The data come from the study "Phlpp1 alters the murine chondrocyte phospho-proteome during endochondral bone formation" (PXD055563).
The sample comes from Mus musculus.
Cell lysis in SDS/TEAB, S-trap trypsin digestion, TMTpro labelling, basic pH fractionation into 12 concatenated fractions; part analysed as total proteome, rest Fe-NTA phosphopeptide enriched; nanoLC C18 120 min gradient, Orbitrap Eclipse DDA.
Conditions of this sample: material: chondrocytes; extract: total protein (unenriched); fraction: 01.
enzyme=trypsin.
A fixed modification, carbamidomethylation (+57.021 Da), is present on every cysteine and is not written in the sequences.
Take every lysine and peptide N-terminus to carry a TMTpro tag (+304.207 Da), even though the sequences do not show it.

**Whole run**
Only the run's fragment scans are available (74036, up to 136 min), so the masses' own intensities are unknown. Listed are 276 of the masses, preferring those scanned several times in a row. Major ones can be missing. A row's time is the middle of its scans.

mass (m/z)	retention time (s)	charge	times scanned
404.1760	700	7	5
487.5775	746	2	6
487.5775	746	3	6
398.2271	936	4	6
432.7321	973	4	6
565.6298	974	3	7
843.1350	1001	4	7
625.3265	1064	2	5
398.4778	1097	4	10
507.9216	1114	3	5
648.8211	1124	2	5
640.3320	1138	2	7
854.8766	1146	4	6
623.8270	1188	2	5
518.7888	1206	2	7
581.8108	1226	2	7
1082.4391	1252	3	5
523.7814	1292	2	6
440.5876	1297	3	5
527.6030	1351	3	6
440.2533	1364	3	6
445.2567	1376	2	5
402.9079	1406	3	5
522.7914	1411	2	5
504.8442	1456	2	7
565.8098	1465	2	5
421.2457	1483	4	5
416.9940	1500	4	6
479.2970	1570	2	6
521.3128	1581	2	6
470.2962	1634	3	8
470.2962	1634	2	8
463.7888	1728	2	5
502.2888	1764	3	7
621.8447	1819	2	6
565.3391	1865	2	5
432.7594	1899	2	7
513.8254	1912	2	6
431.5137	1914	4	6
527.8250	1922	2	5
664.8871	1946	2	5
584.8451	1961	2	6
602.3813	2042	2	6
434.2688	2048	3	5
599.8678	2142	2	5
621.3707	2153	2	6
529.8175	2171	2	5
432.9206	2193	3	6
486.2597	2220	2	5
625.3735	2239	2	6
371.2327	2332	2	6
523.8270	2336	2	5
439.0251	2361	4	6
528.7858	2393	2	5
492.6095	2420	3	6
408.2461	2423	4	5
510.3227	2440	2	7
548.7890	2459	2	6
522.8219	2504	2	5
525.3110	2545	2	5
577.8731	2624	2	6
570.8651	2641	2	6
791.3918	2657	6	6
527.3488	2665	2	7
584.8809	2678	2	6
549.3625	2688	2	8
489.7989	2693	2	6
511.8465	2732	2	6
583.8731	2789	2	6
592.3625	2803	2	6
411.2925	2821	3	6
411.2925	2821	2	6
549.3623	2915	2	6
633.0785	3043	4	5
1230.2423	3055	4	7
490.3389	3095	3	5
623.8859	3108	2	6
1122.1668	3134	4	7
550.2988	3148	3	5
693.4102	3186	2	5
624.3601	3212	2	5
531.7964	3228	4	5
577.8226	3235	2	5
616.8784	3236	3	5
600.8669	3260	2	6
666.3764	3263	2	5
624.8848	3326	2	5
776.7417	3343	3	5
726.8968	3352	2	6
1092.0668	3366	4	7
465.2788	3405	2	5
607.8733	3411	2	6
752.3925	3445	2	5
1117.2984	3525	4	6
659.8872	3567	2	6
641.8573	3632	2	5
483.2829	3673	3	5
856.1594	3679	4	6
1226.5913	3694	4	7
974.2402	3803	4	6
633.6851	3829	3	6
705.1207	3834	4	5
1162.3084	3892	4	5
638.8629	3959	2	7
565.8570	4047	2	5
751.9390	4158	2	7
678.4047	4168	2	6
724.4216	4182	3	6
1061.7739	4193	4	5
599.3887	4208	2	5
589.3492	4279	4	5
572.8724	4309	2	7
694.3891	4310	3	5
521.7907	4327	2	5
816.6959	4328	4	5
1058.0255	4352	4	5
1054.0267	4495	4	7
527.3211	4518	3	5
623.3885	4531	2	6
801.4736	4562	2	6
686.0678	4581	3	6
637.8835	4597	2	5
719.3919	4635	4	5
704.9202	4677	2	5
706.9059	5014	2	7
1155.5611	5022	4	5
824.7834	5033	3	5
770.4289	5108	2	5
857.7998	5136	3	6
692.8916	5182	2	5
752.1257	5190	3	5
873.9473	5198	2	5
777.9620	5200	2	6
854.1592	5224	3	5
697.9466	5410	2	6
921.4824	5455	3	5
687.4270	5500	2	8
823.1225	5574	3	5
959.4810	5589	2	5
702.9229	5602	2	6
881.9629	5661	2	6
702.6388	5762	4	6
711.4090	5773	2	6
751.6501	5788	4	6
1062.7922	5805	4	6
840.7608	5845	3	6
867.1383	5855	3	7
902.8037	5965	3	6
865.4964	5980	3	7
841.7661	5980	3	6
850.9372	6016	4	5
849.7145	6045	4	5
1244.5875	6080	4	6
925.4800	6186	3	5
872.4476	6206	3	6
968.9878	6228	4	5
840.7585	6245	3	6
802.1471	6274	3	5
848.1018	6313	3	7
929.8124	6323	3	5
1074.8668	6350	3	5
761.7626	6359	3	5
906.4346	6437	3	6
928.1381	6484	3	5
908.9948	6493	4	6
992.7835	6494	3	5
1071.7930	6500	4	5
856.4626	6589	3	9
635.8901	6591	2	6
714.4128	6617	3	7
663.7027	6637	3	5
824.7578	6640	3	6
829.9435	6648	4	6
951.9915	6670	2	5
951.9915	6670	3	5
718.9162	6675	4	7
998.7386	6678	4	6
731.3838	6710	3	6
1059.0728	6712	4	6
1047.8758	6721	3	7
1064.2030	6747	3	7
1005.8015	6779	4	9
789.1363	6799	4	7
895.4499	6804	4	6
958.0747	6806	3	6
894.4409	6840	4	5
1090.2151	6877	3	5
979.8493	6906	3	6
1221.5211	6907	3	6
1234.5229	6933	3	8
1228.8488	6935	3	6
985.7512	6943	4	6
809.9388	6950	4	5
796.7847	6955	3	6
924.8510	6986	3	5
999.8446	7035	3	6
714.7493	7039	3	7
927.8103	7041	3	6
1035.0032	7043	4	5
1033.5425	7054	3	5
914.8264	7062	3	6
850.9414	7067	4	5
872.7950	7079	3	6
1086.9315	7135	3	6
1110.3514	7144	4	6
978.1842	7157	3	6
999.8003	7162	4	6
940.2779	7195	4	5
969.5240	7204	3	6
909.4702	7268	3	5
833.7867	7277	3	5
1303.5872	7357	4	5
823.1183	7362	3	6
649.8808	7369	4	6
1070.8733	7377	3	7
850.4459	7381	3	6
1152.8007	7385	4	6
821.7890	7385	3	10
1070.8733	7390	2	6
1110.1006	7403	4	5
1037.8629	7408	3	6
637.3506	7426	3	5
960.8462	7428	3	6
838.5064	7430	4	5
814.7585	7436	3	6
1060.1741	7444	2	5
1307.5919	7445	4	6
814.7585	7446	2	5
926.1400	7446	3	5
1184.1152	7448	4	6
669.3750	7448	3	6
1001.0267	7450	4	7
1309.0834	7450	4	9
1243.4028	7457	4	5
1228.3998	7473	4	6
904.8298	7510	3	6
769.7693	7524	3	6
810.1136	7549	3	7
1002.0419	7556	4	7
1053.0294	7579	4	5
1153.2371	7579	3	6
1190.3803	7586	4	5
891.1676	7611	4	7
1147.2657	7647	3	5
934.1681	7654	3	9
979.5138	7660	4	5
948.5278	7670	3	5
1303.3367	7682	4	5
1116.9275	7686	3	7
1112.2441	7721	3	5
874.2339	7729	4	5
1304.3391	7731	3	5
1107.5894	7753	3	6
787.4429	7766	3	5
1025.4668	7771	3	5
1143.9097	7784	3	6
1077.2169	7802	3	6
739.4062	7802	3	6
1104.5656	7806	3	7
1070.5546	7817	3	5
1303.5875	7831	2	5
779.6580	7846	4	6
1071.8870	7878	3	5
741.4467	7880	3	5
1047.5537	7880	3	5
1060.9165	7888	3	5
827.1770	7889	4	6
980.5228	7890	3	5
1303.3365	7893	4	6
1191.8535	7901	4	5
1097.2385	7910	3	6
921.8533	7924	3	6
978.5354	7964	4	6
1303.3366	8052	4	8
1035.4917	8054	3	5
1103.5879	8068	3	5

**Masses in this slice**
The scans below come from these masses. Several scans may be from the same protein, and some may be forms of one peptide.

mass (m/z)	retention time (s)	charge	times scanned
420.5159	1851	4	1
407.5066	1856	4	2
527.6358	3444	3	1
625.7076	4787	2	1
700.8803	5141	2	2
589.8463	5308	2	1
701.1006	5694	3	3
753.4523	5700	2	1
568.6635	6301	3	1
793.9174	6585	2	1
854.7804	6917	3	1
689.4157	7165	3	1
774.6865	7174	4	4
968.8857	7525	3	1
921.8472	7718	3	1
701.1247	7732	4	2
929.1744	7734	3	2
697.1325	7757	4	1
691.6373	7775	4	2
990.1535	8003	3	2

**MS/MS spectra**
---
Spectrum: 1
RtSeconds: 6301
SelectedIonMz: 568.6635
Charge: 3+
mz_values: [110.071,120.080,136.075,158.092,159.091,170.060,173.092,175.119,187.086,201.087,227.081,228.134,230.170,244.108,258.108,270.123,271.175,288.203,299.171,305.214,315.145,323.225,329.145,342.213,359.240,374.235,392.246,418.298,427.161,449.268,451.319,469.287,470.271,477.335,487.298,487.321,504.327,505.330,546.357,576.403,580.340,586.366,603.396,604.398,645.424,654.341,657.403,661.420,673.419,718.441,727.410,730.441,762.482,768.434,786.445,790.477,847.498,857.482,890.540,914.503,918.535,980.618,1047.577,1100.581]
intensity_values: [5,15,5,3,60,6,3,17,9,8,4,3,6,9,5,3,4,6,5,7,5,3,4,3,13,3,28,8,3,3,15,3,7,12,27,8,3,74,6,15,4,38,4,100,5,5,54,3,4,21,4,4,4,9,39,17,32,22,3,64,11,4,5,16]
Peptide call: SLVWGAEAVQALR (secure)
From: tRNA-splicing endonuclease subunit Sen34 (Tsen34, Q8BMZ5)
Labelled peaks:
158.092 y1-NH3
159.091 imm(W)
173.092 int. AE-CO
175.119 y1
201.087 int. AE
228.134 int. VQ
244.108 int. WG
258.108 int. GAE
271.175 y2-NH3
288.203 y2
299.171 int. AVQ
305.214 whole tag
315.145 int. WGA
329.145 int. GAEA
342.213 y3-NH3
359.240 y3
392.246 b1
469.287 y4-H2O
470.271 y4-NH3
477.335 a2
487.298 y4
487.321 b2-H2O
505.330 b2
576.403 a3
586.366 y5
604.398 b3
657.403 y6
762.482 a4
768.434 y7-H2O
786.445 y7
790.477 b4
847.498 b5
857.482 y8
890.540 a6
914.503 y9
918.535 b6
1047.577 b7
1100.581 y10

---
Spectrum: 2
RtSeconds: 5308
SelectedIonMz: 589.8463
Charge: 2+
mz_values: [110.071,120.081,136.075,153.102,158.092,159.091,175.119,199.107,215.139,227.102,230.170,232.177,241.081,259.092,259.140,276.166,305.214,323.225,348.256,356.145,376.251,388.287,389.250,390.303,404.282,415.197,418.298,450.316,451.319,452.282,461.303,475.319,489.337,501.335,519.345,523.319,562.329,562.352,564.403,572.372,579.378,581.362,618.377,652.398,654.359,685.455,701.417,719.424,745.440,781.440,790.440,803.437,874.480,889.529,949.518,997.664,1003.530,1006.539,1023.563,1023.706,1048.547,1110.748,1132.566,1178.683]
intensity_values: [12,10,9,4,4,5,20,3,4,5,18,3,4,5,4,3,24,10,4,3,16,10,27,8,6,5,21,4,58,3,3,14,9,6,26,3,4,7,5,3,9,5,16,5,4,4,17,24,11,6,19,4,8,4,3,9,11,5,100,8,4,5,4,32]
Peptide call: AWLDITR (secure)
From: Tetratricopeptide repeat protein 21B (Ttc21b, Q0HA38)
Labelled peaks:
158.092 y1-NH3
159.091 imm(W)
175.119 y1
259.140 y2-NH3
276.166 y2
305.214 whole tag
348.256 a1
376.251 b1
389.250 y3
562.329 b2
790.440 b4
803.437 y6
1178.683 p

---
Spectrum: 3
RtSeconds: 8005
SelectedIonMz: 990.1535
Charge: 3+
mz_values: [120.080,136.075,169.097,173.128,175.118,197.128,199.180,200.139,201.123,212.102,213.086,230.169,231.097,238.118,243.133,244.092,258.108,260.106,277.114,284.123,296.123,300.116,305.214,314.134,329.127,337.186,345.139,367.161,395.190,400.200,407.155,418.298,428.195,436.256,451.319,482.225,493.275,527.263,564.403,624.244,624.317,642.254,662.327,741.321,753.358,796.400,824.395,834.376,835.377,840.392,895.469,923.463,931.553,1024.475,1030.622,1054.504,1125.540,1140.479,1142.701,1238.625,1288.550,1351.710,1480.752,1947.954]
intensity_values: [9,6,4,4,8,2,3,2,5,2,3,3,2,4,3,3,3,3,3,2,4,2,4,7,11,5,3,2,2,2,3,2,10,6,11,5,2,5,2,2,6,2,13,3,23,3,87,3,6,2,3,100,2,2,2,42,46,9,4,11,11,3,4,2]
Peptide call: MGMEAVMALLEATPDTPACVVSLSGN (probable)
From: ATP-dependent 6-phosphofructokinase, liver type (Pfkl, P12382)
Labelled peaks:
169.097 int. PA
173.128 int. SL-CO
201.123 int. SL
213.086 int. PD
243.133 int. LE
260.106 int. CV
277.114 y3
296.123 int. TPD-H2O
305.214 whole tag
314.134 int. TPD
329.127 int. PAC
428.195 int. PACV
436.256 b1
482.225 int. PDTPA
493.275 b2
527.263 int. PACVV
624.317 b3
642.254 int. PDTPAC
753.358 b4
796.400 a5
824.395 b5
895.469 a6
923.463 b6
1054.504 b7
1125.540 b8
1238.625 b9
1351.710 b10
1480.752 b11
1947.954 b16-H2O

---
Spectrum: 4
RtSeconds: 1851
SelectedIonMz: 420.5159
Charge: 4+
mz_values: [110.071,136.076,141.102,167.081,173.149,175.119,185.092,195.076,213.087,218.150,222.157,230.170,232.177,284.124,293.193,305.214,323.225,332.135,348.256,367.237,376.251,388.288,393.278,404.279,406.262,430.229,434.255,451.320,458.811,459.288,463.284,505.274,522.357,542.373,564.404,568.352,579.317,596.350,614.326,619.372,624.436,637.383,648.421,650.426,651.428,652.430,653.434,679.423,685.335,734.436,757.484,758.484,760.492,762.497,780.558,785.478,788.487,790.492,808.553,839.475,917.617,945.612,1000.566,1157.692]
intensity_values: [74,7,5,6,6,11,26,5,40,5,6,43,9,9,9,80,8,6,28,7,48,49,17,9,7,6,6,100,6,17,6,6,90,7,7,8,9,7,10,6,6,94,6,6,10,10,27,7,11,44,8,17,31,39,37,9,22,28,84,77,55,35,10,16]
Peptide call: AKHPDAK (secure)
From: Transcription factor A, mitochondrial (Tfam, P40630)
Labelled peaks:
110.071 imm(H)
185.092 int. PD-CO
213.087 int. PD
284.124 int. PDA
305.214 whole tag
348.256 a1
376.251 b1
451.320 y1
522.357 y2
619.372 y3-H2O
637.383 y3
734.436 y4
780.558 a2
808.553 b2
917.617 a3
945.612 b3
1157.692 b5

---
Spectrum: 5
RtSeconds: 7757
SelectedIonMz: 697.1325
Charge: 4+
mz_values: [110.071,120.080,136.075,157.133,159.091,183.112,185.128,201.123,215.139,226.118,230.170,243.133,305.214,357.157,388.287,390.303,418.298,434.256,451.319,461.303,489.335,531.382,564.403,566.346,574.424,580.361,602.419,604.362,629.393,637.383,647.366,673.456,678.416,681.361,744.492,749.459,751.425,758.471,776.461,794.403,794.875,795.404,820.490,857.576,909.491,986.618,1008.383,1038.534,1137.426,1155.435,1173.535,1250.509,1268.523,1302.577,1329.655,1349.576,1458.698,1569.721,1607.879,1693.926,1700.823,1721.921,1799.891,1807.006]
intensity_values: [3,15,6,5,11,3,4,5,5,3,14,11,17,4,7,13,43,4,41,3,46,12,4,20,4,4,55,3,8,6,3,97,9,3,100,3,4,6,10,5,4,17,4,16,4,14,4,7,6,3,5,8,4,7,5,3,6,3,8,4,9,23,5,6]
Peptide call: no peptide assigned

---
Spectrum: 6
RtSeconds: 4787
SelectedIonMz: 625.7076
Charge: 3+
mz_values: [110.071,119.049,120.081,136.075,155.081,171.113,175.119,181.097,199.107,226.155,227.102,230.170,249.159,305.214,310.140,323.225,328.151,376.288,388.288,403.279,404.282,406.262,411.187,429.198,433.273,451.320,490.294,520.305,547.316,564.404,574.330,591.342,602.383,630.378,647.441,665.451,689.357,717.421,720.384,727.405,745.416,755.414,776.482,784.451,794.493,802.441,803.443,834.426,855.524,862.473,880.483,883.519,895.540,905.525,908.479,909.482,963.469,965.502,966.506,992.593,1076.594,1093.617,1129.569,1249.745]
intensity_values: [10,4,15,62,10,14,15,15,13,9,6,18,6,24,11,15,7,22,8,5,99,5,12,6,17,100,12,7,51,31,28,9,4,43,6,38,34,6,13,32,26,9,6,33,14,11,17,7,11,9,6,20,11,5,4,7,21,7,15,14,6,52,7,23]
Peptide call: VPEPGVPTETIK (secure)
From: Cyclin-dependent kinase 6 (Cdk6, Q64261)
Labelled peaks:
305.214 whole tag
310.140 int. PTE-H2O
328.151 int. PTE
376.288 a1
404.282 b1
429.198 int. PTET
451.320 y1
564.404 y2
602.383 a3
630.378 b3
647.441 y3-H2O
665.451 y3
776.482 y4-H2O
784.451 b5
794.493 y4
855.524 a6
883.519 b6
895.540 y5
992.593 y6
Probably co-isolated: TNAENEFVTIK (3+, m/z 625.36): b2 520.305, b3 591.342, b4 720.384, b5 834.426, b6 963.469

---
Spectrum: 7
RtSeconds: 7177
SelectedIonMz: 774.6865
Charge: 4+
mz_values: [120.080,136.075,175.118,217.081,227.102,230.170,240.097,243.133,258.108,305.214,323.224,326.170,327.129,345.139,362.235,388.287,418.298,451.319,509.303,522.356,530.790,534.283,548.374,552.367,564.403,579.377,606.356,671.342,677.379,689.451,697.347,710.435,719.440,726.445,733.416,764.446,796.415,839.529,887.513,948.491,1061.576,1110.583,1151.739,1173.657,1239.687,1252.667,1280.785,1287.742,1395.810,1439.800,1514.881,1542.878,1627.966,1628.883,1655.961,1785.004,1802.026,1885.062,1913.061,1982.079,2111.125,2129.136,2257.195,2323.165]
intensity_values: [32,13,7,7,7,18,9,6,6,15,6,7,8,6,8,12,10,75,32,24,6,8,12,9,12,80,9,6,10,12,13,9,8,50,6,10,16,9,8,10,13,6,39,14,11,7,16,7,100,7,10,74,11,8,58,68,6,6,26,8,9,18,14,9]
Peptide call: NDHLYILLSTLEPTDAGILGTTK as its M+2 isotope (favoured)
From: Melanoma-associated antigen D1 (Maged2, Q9ER67), if the peptide is right
Labelled peaks:
136.075 imm(Y)
305.214 whole tag
451.319 y1
530.790 b6++
534.283 b2
552.367 y2
671.342 b3
710.435 y4
1173.657 b7

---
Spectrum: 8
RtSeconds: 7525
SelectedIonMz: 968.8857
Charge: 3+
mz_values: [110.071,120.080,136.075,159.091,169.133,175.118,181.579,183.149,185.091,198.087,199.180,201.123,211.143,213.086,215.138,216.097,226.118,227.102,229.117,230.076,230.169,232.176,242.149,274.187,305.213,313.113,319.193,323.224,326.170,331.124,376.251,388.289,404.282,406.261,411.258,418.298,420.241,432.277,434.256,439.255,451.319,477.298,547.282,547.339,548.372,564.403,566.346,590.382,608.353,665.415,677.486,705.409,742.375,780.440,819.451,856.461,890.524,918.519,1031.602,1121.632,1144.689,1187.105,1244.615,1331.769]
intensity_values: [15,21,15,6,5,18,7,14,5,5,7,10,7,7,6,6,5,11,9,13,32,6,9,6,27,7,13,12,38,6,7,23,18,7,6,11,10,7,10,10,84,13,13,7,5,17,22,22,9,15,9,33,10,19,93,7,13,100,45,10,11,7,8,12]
Peptide call: TAIDNVLIQSDVPIDLLDVDK (secure)
From: BBSome complex member BBS7 (Bbs7, Q8K2G4)
Labelled peaks:
183.149 int. PI-CO
198.087 int. QS-H2O
201.123 int. ID-CO
211.143 int. PI
216.097 int. QS
229.117 int. ID
230.076 int. DN
242.149 int. IQ
305.213 whole tag
313.113 int. QSD-H2O
326.170 int. PID
331.124 int. QSD
406.261 b1
439.255 int. PIDL
451.319 y1
477.298 b2
566.346 y2
590.382 b3
665.415 y3
705.409 b4
780.440 y4
819.451 b5
890.524 a6
918.519 b6
1031.602 b7
1121.632 y7
1144.689 b8
1331.769 y9

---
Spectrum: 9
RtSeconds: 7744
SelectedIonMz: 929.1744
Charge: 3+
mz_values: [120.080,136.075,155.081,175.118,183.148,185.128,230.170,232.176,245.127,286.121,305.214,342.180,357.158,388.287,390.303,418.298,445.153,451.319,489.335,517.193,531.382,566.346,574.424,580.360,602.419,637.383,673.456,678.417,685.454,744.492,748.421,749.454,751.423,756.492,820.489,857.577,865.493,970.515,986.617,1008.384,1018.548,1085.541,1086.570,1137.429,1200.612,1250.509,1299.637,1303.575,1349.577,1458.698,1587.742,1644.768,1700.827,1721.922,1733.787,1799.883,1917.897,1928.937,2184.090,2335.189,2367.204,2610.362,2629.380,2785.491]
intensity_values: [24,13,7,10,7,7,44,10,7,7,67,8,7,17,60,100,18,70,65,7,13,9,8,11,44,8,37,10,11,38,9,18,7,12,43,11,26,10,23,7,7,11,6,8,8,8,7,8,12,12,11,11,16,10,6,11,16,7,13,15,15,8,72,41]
Peptide call: IAIAALEVLEEENLAENADK plus a sodium ion in place of a proton (+21.982 Da), site not determined (probable)
From: Ornithine aminotransferase, mitochondrial (Oat, P29758)
Labelled peaks:
185.128 int. AI
305.214 whole tag
390.303 a1
418.298 b1
451.319 y1
489.335 b2
566.346 y2
574.424 a3
602.419 b3
637.383 y3
673.456 b4
744.492 b5
751.423 y4
857.577 b6
986.617 b7
1458.698 y10
1587.742 y11
1700.827 y12
1721.922 b13
1799.883 y13
1928.937 y14
2184.090 y17
2335.189 b19
2785.491 p

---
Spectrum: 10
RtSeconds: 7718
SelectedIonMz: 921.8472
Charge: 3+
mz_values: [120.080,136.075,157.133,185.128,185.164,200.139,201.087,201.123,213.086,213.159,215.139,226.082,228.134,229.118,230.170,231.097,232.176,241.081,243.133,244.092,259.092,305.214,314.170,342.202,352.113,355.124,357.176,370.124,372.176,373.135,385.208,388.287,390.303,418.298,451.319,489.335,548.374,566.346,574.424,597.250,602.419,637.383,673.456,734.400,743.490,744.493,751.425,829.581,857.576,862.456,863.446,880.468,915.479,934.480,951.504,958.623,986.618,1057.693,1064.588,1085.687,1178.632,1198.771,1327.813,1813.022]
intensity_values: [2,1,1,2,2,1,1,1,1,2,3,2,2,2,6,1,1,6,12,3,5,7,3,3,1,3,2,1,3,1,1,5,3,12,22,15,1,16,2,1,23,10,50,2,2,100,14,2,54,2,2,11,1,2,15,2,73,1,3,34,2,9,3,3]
Relative to scan 9, this peptide measures about 21.98 Da lighter. Shared peaks include that scan's b4, b5, b6, b7, y1, y2, y3 and y4.
Peptide call: IAIAALEVLEEENLAENADK (secure)
From: Ornithine aminotransferase, mitochondrial (Oat, P29758)
Labelled peaks:
157.133 int. AI-CO
185.128 int. AI
185.164 int. VL-CO
200.139 int. NL-CO
201.087 int. AE
201.123 int. EV-CO
213.159 int. VL
215.139 int. LE-CO
226.082 int. EN-H2O
228.134 int. NL
229.118 int. EV
231.097 int. EE-CO
241.081 int. EE-H2O
243.133 int. LE
244.092 int. EN
259.092 int. EE
305.214 whole tag
314.170 int. ALE
342.202 int. LEV
355.124 int. EEN-H2O
357.176 int. ENL
372.176 int. LEE
373.135 int. EEN
385.208 int. AALE
390.303 a1
418.298 b1
451.319 y1
489.335 b2
566.346 y2
574.424 a3
602.419 b3
637.383 y3
673.456 b4
734.400 y4-NH3
744.493 b5
751.425 y4
829.581 a6
857.576 b6
862.456 y5-H2O
863.446 y5-NH3
880.468 y5
934.480 y6-NH3
951.504 y6
958.623 a7
986.618 b7
1057.693 a8
1064.588 y7
1085.687 b8
1178.632 y8
1198.771 b9
1327.813 b10
1813.022 b14

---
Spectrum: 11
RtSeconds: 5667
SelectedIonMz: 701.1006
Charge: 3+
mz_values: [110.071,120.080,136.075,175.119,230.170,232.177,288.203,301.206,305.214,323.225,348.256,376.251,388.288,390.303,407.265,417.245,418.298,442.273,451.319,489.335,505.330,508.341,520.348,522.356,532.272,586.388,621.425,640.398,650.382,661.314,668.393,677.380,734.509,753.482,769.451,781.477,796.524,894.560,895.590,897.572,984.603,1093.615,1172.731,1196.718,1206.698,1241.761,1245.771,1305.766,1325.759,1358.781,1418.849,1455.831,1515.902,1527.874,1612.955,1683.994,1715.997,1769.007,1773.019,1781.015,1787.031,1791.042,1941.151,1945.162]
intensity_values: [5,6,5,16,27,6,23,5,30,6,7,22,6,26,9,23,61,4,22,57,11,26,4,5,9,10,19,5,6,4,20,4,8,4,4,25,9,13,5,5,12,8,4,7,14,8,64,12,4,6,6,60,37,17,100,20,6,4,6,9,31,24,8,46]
Peptide call: LAPPLVIKEDEIR (secure)
From: Ornithine aminotransferase, mitochondrial (Oat, P29758)
Labelled peaks:
175.119 y1
288.203 y2
305.214 whole tag
390.303 a1
407.265 int. PPLV
417.245 y3
418.298 b1
489.335 b2
520.348 int. PPLVI
532.272 y4
586.388 b3
661.314 y5
677.380 int. KED
796.524 b5
895.590 b6
1093.615 y6
1206.698 y7
1305.766 y8
1418.849 y9
1515.902 y10
1612.955 y11
1683.994 y12
Probably co-isolated: ISYIIGK (2+, m/z 701.45): y1 451.319, b2 505.330, y2 508.341, y3 621.425, b3 668.393, y4 734.509, b4 781.477, b5 894.560, y5 897.572, y6 984.603

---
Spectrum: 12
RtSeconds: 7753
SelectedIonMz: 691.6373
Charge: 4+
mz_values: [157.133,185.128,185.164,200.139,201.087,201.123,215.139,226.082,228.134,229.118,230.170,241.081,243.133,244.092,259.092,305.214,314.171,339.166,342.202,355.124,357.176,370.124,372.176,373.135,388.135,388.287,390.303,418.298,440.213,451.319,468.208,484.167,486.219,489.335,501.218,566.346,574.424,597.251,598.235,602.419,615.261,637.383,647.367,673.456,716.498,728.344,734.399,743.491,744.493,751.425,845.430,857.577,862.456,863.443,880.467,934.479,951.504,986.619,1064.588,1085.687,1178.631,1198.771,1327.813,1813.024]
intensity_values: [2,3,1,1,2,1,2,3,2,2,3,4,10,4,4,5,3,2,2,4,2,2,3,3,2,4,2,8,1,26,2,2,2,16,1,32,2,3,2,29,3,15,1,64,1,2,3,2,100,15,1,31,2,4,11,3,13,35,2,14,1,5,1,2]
Same neutral mass as scan 10, in a different charge state. The peaks in common include scan 10's y1, y2, y3, y4, y5, y6, y7 and y8.
Peptide call: IAIAALEVLEEENLAENADK (secure)
From: Ornithine aminotransferase, mitochondrial (Oat, P29758)
Labelled peaks:
157.133 int. AI-CO
185.128 int. AI
200.139 int. NL-CO
201.087 int. AE
201.123 int. EV-CO
215.139 int. LE-CO
226.082 int. EN-H2O
228.134 int. NL
229.118 int. EV
241.081 int. EE-H2O
243.133 int. LE
244.092 int. EN
259.092 int. EE
305.214 whole tag
314.171 int. ALE
339.166 int. ENL-H2O
342.202 int. LEV
355.124 int. EEN-H2O
357.176 int. ENL
370.124 int. EEE-H2O
372.176 int. LEE
373.135 int. EEN
388.135 int. EEE
390.303 a1
418.298 b1
451.319 y1
486.219 int. EENL
489.335 b2
501.218 int. LEEE
566.346 y2
574.424 a3
602.419 b3
637.383 y3
673.456 b4
716.498 a5
734.399 y4-NH3
744.493 b5
751.425 y4
857.577 b6
862.456 y5-H2O
863.443 y5-NH3
880.467 y5
934.479 y6-NH3
951.504 y6
986.619 b7
1064.588 y7
1085.687 b8
1178.631 y8
1198.771 b9
1327.813 b10
1813.024 b14

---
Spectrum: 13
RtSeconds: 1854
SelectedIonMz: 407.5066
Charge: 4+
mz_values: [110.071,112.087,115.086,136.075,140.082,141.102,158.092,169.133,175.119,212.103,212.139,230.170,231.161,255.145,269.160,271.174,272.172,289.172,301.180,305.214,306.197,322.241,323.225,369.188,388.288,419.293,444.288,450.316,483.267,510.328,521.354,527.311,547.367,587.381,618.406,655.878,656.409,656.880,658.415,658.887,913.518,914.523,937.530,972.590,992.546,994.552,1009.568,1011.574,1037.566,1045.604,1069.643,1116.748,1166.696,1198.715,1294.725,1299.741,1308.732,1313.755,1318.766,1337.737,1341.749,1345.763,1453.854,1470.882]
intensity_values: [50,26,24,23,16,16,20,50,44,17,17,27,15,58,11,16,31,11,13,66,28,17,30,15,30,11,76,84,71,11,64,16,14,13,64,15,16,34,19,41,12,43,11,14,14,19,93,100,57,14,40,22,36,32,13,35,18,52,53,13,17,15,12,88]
Peptide call: RPPGKPNPR (secure)
From: DNA topoisomerase 3-beta-1 (Top3b, Q9Z321)
Labelled peaks:
112.087 imm(R-NH3)
158.092 y1-NH3
175.119 y1
231.161 b1++
255.145 y2-NH3
271.174 b2-NH3++
272.172 y2
305.214 whole tag
369.188 y3-NH3
483.267 y4
972.590 y6
1069.643 y7
1166.696 y8

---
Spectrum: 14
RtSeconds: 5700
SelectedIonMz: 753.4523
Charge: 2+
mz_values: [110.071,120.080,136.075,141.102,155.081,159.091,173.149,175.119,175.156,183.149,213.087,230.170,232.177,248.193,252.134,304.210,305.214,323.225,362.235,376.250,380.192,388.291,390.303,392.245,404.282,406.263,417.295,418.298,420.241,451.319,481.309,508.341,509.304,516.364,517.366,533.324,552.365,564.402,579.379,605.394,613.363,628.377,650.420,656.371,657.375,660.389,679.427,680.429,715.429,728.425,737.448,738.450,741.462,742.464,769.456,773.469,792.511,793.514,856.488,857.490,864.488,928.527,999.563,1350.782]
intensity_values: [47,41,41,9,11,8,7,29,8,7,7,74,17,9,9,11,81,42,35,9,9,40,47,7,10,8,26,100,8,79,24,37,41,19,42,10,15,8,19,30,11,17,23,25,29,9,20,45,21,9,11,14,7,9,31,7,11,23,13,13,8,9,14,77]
Peptide call: GFFLSAAGK (secure)
From: tRNA-splicing endonuclease subunit Sen34 (Tsen34, Q8BMZ5)
Labelled peaks:
120.080 imm(F)
305.214 whole tag
362.235 b1
451.319 y1
481.309 a2
508.341 y2
509.304 b2
579.379 y3
628.377 a3
650.420 y4
656.371 b3
737.448 y5
741.462 a4
769.456 b4
856.488 b5
857.490 b5 13C

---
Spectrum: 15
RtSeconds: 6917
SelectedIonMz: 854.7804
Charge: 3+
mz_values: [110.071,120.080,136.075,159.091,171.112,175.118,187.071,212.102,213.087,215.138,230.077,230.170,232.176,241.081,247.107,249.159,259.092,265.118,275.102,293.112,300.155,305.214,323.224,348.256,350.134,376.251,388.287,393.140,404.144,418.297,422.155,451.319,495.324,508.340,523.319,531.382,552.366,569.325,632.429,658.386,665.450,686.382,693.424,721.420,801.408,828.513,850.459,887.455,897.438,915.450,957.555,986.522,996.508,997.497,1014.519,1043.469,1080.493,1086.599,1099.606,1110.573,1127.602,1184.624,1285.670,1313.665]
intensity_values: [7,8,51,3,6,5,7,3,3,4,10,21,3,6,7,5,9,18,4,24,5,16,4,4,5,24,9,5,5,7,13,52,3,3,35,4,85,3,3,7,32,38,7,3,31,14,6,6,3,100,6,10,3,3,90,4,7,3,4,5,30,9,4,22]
Peptide call: AFYN[Deamidated]NVLGEYEEYITK (secure)
From: Ornithine aminotransferase, mitochondrial (Oat, P29758)
Labelled peaks:
120.080 imm(F)
136.075 imm(Y)
171.112 int. LG
187.071 int. GE
215.138 int. IT
230.077 int. N[Deamidated]N
241.081 int. EE-H2O
259.092 int. EE
265.118 int. EY-CO
275.102 int. EY-H2O
293.112 int. EY
300.155 int. LGE
305.214 whole tag
348.256 a1
350.134 int. GEY
376.251 b1
393.140 int. YN[Deamidated]N
404.144 int. EYE-H2O
422.155 int. EYE
451.319 y1
495.324 a2
523.319 b2
552.366 y2
658.386 a3
665.450 y3
686.382 b3
801.408 b4
828.513 y4
887.455 a5
897.438 b5-H2O
915.450 b5
957.555 y5
986.522 a6
996.508 b6-H2O
997.497 b6-NH3
1014.519 b6
1086.599 y6
1099.606 a7
1110.573 b7-NH3
1127.602 b7
1184.624 b8
1285.670 a9
1313.665 b9

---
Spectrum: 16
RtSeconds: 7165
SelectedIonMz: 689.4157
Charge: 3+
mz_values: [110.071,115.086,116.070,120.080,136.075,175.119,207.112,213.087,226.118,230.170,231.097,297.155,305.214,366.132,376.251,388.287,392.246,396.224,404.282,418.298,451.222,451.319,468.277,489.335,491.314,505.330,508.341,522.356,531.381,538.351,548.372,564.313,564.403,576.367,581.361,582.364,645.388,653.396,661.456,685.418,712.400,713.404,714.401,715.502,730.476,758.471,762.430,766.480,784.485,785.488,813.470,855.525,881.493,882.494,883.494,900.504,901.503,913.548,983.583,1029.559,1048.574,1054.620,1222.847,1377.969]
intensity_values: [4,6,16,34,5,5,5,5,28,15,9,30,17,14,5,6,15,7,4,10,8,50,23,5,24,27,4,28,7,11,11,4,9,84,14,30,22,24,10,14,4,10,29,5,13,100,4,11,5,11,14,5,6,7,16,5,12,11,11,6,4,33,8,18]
Peptide call: SVPGLPQAVFLMAK (secure)
From: Tetratricopeptide repeat protein 21B (Ttc21b, Q0HA38)
Labelled peaks:
120.080 imm(F)
297.155 int. PQA
305.214 whole tag
392.246 b1
396.224 int. GLPQ
451.319 y1
491.314 b2
505.330 y2-NH3
522.356 y2
564.313 int. PGLPQA
645.388 b4
653.396 y3
730.476 a5
758.471 b5
766.480 y4
855.525 b6
913.548 y5
983.583 b7
1054.620 b8

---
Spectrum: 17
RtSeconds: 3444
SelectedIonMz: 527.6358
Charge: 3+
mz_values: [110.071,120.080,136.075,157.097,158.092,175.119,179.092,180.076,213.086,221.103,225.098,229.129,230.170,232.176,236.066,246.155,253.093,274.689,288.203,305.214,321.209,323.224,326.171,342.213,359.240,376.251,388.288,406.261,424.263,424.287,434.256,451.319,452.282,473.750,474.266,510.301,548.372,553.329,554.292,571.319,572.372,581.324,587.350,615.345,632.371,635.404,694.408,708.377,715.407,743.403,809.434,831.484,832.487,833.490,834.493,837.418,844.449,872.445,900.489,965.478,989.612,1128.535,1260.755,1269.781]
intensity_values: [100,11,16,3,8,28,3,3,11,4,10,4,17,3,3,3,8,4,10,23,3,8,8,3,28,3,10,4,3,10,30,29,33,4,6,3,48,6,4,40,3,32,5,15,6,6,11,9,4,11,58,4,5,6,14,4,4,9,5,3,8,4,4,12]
Peptide call: EFIDHSPK (secure)
From: NADH dehydrogenase [ubiquinone] 1 beta subcomplex subunit 5, mitochondrial (Ndufb5, Q9CQH3)
Labelled peaks:
110.071 imm(H)
120.080 imm(F)
225.098 int. HS
253.093 int. DH
274.689 y2++
305.214 whole tag
406.261 a1
434.256 b1
451.319 y1
473.750 b5++
548.372 y2
553.329 a2
581.324 b2
635.404 y3
694.408 b3
809.434 b4

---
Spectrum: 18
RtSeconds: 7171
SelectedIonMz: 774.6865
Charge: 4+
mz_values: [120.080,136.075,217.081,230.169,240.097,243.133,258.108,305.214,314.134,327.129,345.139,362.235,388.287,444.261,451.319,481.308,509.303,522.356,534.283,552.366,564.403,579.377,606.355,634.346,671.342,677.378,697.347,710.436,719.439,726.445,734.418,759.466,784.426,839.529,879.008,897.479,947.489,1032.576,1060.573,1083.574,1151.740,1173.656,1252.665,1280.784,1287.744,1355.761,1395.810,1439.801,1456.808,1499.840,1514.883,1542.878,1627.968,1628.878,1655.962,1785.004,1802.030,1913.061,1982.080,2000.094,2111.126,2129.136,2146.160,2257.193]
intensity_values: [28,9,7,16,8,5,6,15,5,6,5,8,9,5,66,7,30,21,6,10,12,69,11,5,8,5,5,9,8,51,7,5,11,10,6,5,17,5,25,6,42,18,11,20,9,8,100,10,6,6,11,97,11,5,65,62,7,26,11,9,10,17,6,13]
Peptide call: NDHLYILLSTLEPTDAGILGTTK as its M+2 isotope (probable)
From: Melanoma-associated antigen D1 (Maged2, Q9ER67)
Labelled peaks:
136.075 imm(Y)
305.214 whole tag
451.319 y1
534.283 b2
552.366 y2
671.342 b3
710.436 y4
784.426 b4
947.489 b5
1032.576 a6
1060.573 b6
1173.656 b7
1355.761 b9-H2O
1456.808 b10-H2O

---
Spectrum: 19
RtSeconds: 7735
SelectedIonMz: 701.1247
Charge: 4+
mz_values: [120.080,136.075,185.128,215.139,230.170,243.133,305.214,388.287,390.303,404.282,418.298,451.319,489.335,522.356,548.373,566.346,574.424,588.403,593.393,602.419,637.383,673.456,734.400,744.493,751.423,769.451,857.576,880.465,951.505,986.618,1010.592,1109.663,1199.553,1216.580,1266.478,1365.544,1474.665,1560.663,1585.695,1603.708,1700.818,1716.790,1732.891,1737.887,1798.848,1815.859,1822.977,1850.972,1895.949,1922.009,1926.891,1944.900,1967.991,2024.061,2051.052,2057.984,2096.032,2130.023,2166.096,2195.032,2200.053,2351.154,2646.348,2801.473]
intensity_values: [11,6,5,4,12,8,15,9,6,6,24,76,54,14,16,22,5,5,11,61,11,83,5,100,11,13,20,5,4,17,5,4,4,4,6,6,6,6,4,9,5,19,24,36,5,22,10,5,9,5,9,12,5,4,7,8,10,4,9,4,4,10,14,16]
Against scan 12, this peptide measures about 37.95 Da heavier. Shared peaks include that scan's b6, b7, y1, y2, y3, y4, y5 and y6. Shifted by that mass: scan 12's b14 to 1850.972.
Peptide call: IAIAALEVLEEENLAENADK, carrying a calcium ion in place of two protons (+37.947 Da) at an undetermined site (probable)
From: Ornithine aminotransferase, mitochondrial (Oat, P29758)
Labelled peaks:
185.128 int. AI
215.139 int. LE-CO
243.133 int. LE
305.214 whole tag
390.303 a1
418.298 b1
451.319 y1
489.335 b2
566.346 y2
574.424 a3
602.419 b3
637.383 y3
673.456 b4
734.400 y4-NH3
744.493 b5
751.423 y4
857.576 b6
880.465 y5
951.505 y6
986.618 b7
1474.665 y10
1585.695 y11-H2O
1603.708 y11
1716.790 y12
1737.887 b13
1815.859 y13
1822.977 a14
1850.972 b14
1922.009 b15
1926.891 y14-H2O
1944.900 y14
2051.052 b16
2057.984 y15
2200.053 y17
2351.154 b19
2801.473 p

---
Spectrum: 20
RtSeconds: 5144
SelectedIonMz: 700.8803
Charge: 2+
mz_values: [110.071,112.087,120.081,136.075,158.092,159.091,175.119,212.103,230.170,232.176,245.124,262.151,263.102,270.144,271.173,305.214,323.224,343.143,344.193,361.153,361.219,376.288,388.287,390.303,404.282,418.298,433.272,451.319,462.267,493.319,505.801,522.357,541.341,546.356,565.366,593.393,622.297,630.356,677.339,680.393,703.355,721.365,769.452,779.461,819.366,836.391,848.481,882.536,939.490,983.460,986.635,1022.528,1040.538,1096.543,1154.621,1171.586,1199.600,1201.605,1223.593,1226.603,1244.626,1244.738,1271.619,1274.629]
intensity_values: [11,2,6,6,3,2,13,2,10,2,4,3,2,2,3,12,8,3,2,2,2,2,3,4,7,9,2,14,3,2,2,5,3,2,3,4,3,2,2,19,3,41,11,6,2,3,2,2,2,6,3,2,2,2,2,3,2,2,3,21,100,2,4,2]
Peptide call: LFDVCTVSR (secure)
From: Cyclin-dependent kinase 6 (Cdk6, Q64261)
Labelled peaks:
112.087 imm(R-NH3)
120.081 imm(F)
158.092 y1-NH3
175.119 y1
245.124 y2-NH3
262.151 y2
305.214 whole tag
343.143 int. VCT-H2O
344.193 y3-NH3
361.153 int. VCT
361.219 y3
390.303 a1
418.298 b1
462.267 y4
565.366 b2
622.297 y5
680.393 b3
703.355 y6-H2O
721.365 y6
779.461 b4
819.366 y7-NH3
836.391 y7
939.490 b5
983.460 y8
1022.528 b6-H2O
1040.538 b6

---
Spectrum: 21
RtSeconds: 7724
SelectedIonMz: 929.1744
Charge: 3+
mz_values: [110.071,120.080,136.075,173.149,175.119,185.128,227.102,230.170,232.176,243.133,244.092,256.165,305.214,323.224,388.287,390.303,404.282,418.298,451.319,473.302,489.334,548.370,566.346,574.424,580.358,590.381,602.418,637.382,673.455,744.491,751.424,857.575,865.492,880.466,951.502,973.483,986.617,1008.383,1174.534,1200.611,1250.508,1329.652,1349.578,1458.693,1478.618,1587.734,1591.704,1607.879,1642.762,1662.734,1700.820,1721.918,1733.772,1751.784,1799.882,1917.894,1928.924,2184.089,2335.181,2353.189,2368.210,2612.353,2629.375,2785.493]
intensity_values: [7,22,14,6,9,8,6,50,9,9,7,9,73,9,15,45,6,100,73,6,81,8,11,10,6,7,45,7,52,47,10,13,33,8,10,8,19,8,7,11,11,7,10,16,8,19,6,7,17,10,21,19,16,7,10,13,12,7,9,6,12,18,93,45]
Peptide call: no peptide assigned

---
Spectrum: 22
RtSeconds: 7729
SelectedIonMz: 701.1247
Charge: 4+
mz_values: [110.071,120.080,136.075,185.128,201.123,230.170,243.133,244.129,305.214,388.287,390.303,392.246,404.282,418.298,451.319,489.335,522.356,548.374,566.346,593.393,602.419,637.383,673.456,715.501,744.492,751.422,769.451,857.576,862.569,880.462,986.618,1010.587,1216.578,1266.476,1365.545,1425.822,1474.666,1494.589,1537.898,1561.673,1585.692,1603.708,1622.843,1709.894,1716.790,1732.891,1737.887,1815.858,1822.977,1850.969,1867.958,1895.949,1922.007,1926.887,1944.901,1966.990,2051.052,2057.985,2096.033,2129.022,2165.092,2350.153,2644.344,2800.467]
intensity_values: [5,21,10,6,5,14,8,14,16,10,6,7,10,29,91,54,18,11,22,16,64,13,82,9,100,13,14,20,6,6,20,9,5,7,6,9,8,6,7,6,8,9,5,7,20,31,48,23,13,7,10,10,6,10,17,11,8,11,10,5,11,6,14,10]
Peptide call: no confident match

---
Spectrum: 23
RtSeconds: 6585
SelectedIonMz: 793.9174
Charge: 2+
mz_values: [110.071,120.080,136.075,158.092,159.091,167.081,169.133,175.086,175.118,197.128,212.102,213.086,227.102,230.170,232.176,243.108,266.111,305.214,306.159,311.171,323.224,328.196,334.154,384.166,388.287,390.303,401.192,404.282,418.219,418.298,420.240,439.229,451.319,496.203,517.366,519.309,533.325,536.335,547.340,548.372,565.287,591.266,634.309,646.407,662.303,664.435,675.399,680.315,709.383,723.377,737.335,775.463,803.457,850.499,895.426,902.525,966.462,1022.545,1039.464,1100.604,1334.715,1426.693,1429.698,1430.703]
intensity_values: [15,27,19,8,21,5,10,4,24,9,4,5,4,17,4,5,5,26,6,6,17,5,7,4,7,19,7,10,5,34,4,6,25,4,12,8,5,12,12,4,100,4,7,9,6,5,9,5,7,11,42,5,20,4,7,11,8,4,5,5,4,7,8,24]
Peptide call: IVFADGN[Deamidated]FWGR (secure)
From: Ornithine aminotransferase, mitochondrial (Oat, P29758)
Labelled peaks:
120.080 imm(F)
158.092 y1-NH3
159.091 imm(W)
175.118 y1
305.214 whole tag
306.159 int. FW-CO
334.154 int. FW
390.303 a1
401.192 y3-NH3
418.219 y3
418.298 b1
517.366 b2
565.287 y4
664.435 b3
680.315 y5
737.335 y6
850.499 b5
1022.545 b7

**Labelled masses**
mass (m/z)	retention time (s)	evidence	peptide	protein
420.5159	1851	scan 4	AKHPDAK	Tfam
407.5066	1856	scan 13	RPPGKPNPR	Top3b
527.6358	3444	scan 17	EFIDHSPK	Ndufb5
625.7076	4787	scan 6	VPEPGVPTETIK	Cdk6
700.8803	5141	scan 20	LFDVCTVSR	Cdk6
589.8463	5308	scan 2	AWLDITR	Ttc21b
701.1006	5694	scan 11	LAPPLVIKEDEIR	Oat
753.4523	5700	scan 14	GFFLSAAGK	Tsen34
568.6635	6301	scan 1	SLVWGAEAVQALR	Tsen34
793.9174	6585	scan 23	IVFADGN[Deamidated]FWGR	Oat
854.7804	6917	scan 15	AFYN[Deamidated]NVLGEYEEYITK	Oat
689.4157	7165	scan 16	SVPGLPQAVFLMAK	Ttc21b
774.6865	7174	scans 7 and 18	NDHLYILLSTLEPTDAGILGTTK as its M+2 isotope	Maged2
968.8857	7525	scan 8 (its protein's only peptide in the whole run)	TAIDNVLIQSDVPIDLLDVDK	Bbs7 (rests on one peptide)
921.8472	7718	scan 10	IAIAALEVLEEENLAENADK	Oat
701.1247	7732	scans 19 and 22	IAIAALEVLEEENLAENADK, carrying a calcium ion in place of two protons (+37.947 Da) at an undetermined site	Oat
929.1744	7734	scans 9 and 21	IAIAALEVLEEENLAENADK, carrying a sodium ion in place of a proton (+21.982 Da) at an undetermined site	Oat
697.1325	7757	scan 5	unknown	-
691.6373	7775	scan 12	IAIAALEVLEEENLAENADK	Oat
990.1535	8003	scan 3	MGMEAVMALLEATPDTPACVVSLSGN	Pfkl

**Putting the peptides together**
- Scans 1 and 14: 2 peptides of tRNA-splicing endonuclease subunit Sen34 (Tsen34, Q8BMZ5). These scans cover residues 11-23 and 237-245 of its 316 residues.
- Scans 2 and 16: 2 peptides of Tetratricopeptide repeat protein 21B (Ttc21b, Q0HA38). These scans cover residues 149-155 and 487-500 of its 1315 residues.
- Scans 6 and 20: 2 peptides of Cyclin-dependent kinase 6 (Cdk6, Q64261). These scans cover residues 79-87 and 112-123 of its 326 residues.
- Scans 9, 10, 11, 12, 15, 19 and 23: 4 peptides of Ornithine aminotransferase, mitochondrial (Oat, P29758). These scans cover residues 114-129, 170-180, 332-351 and 414-426 of its 439 residues.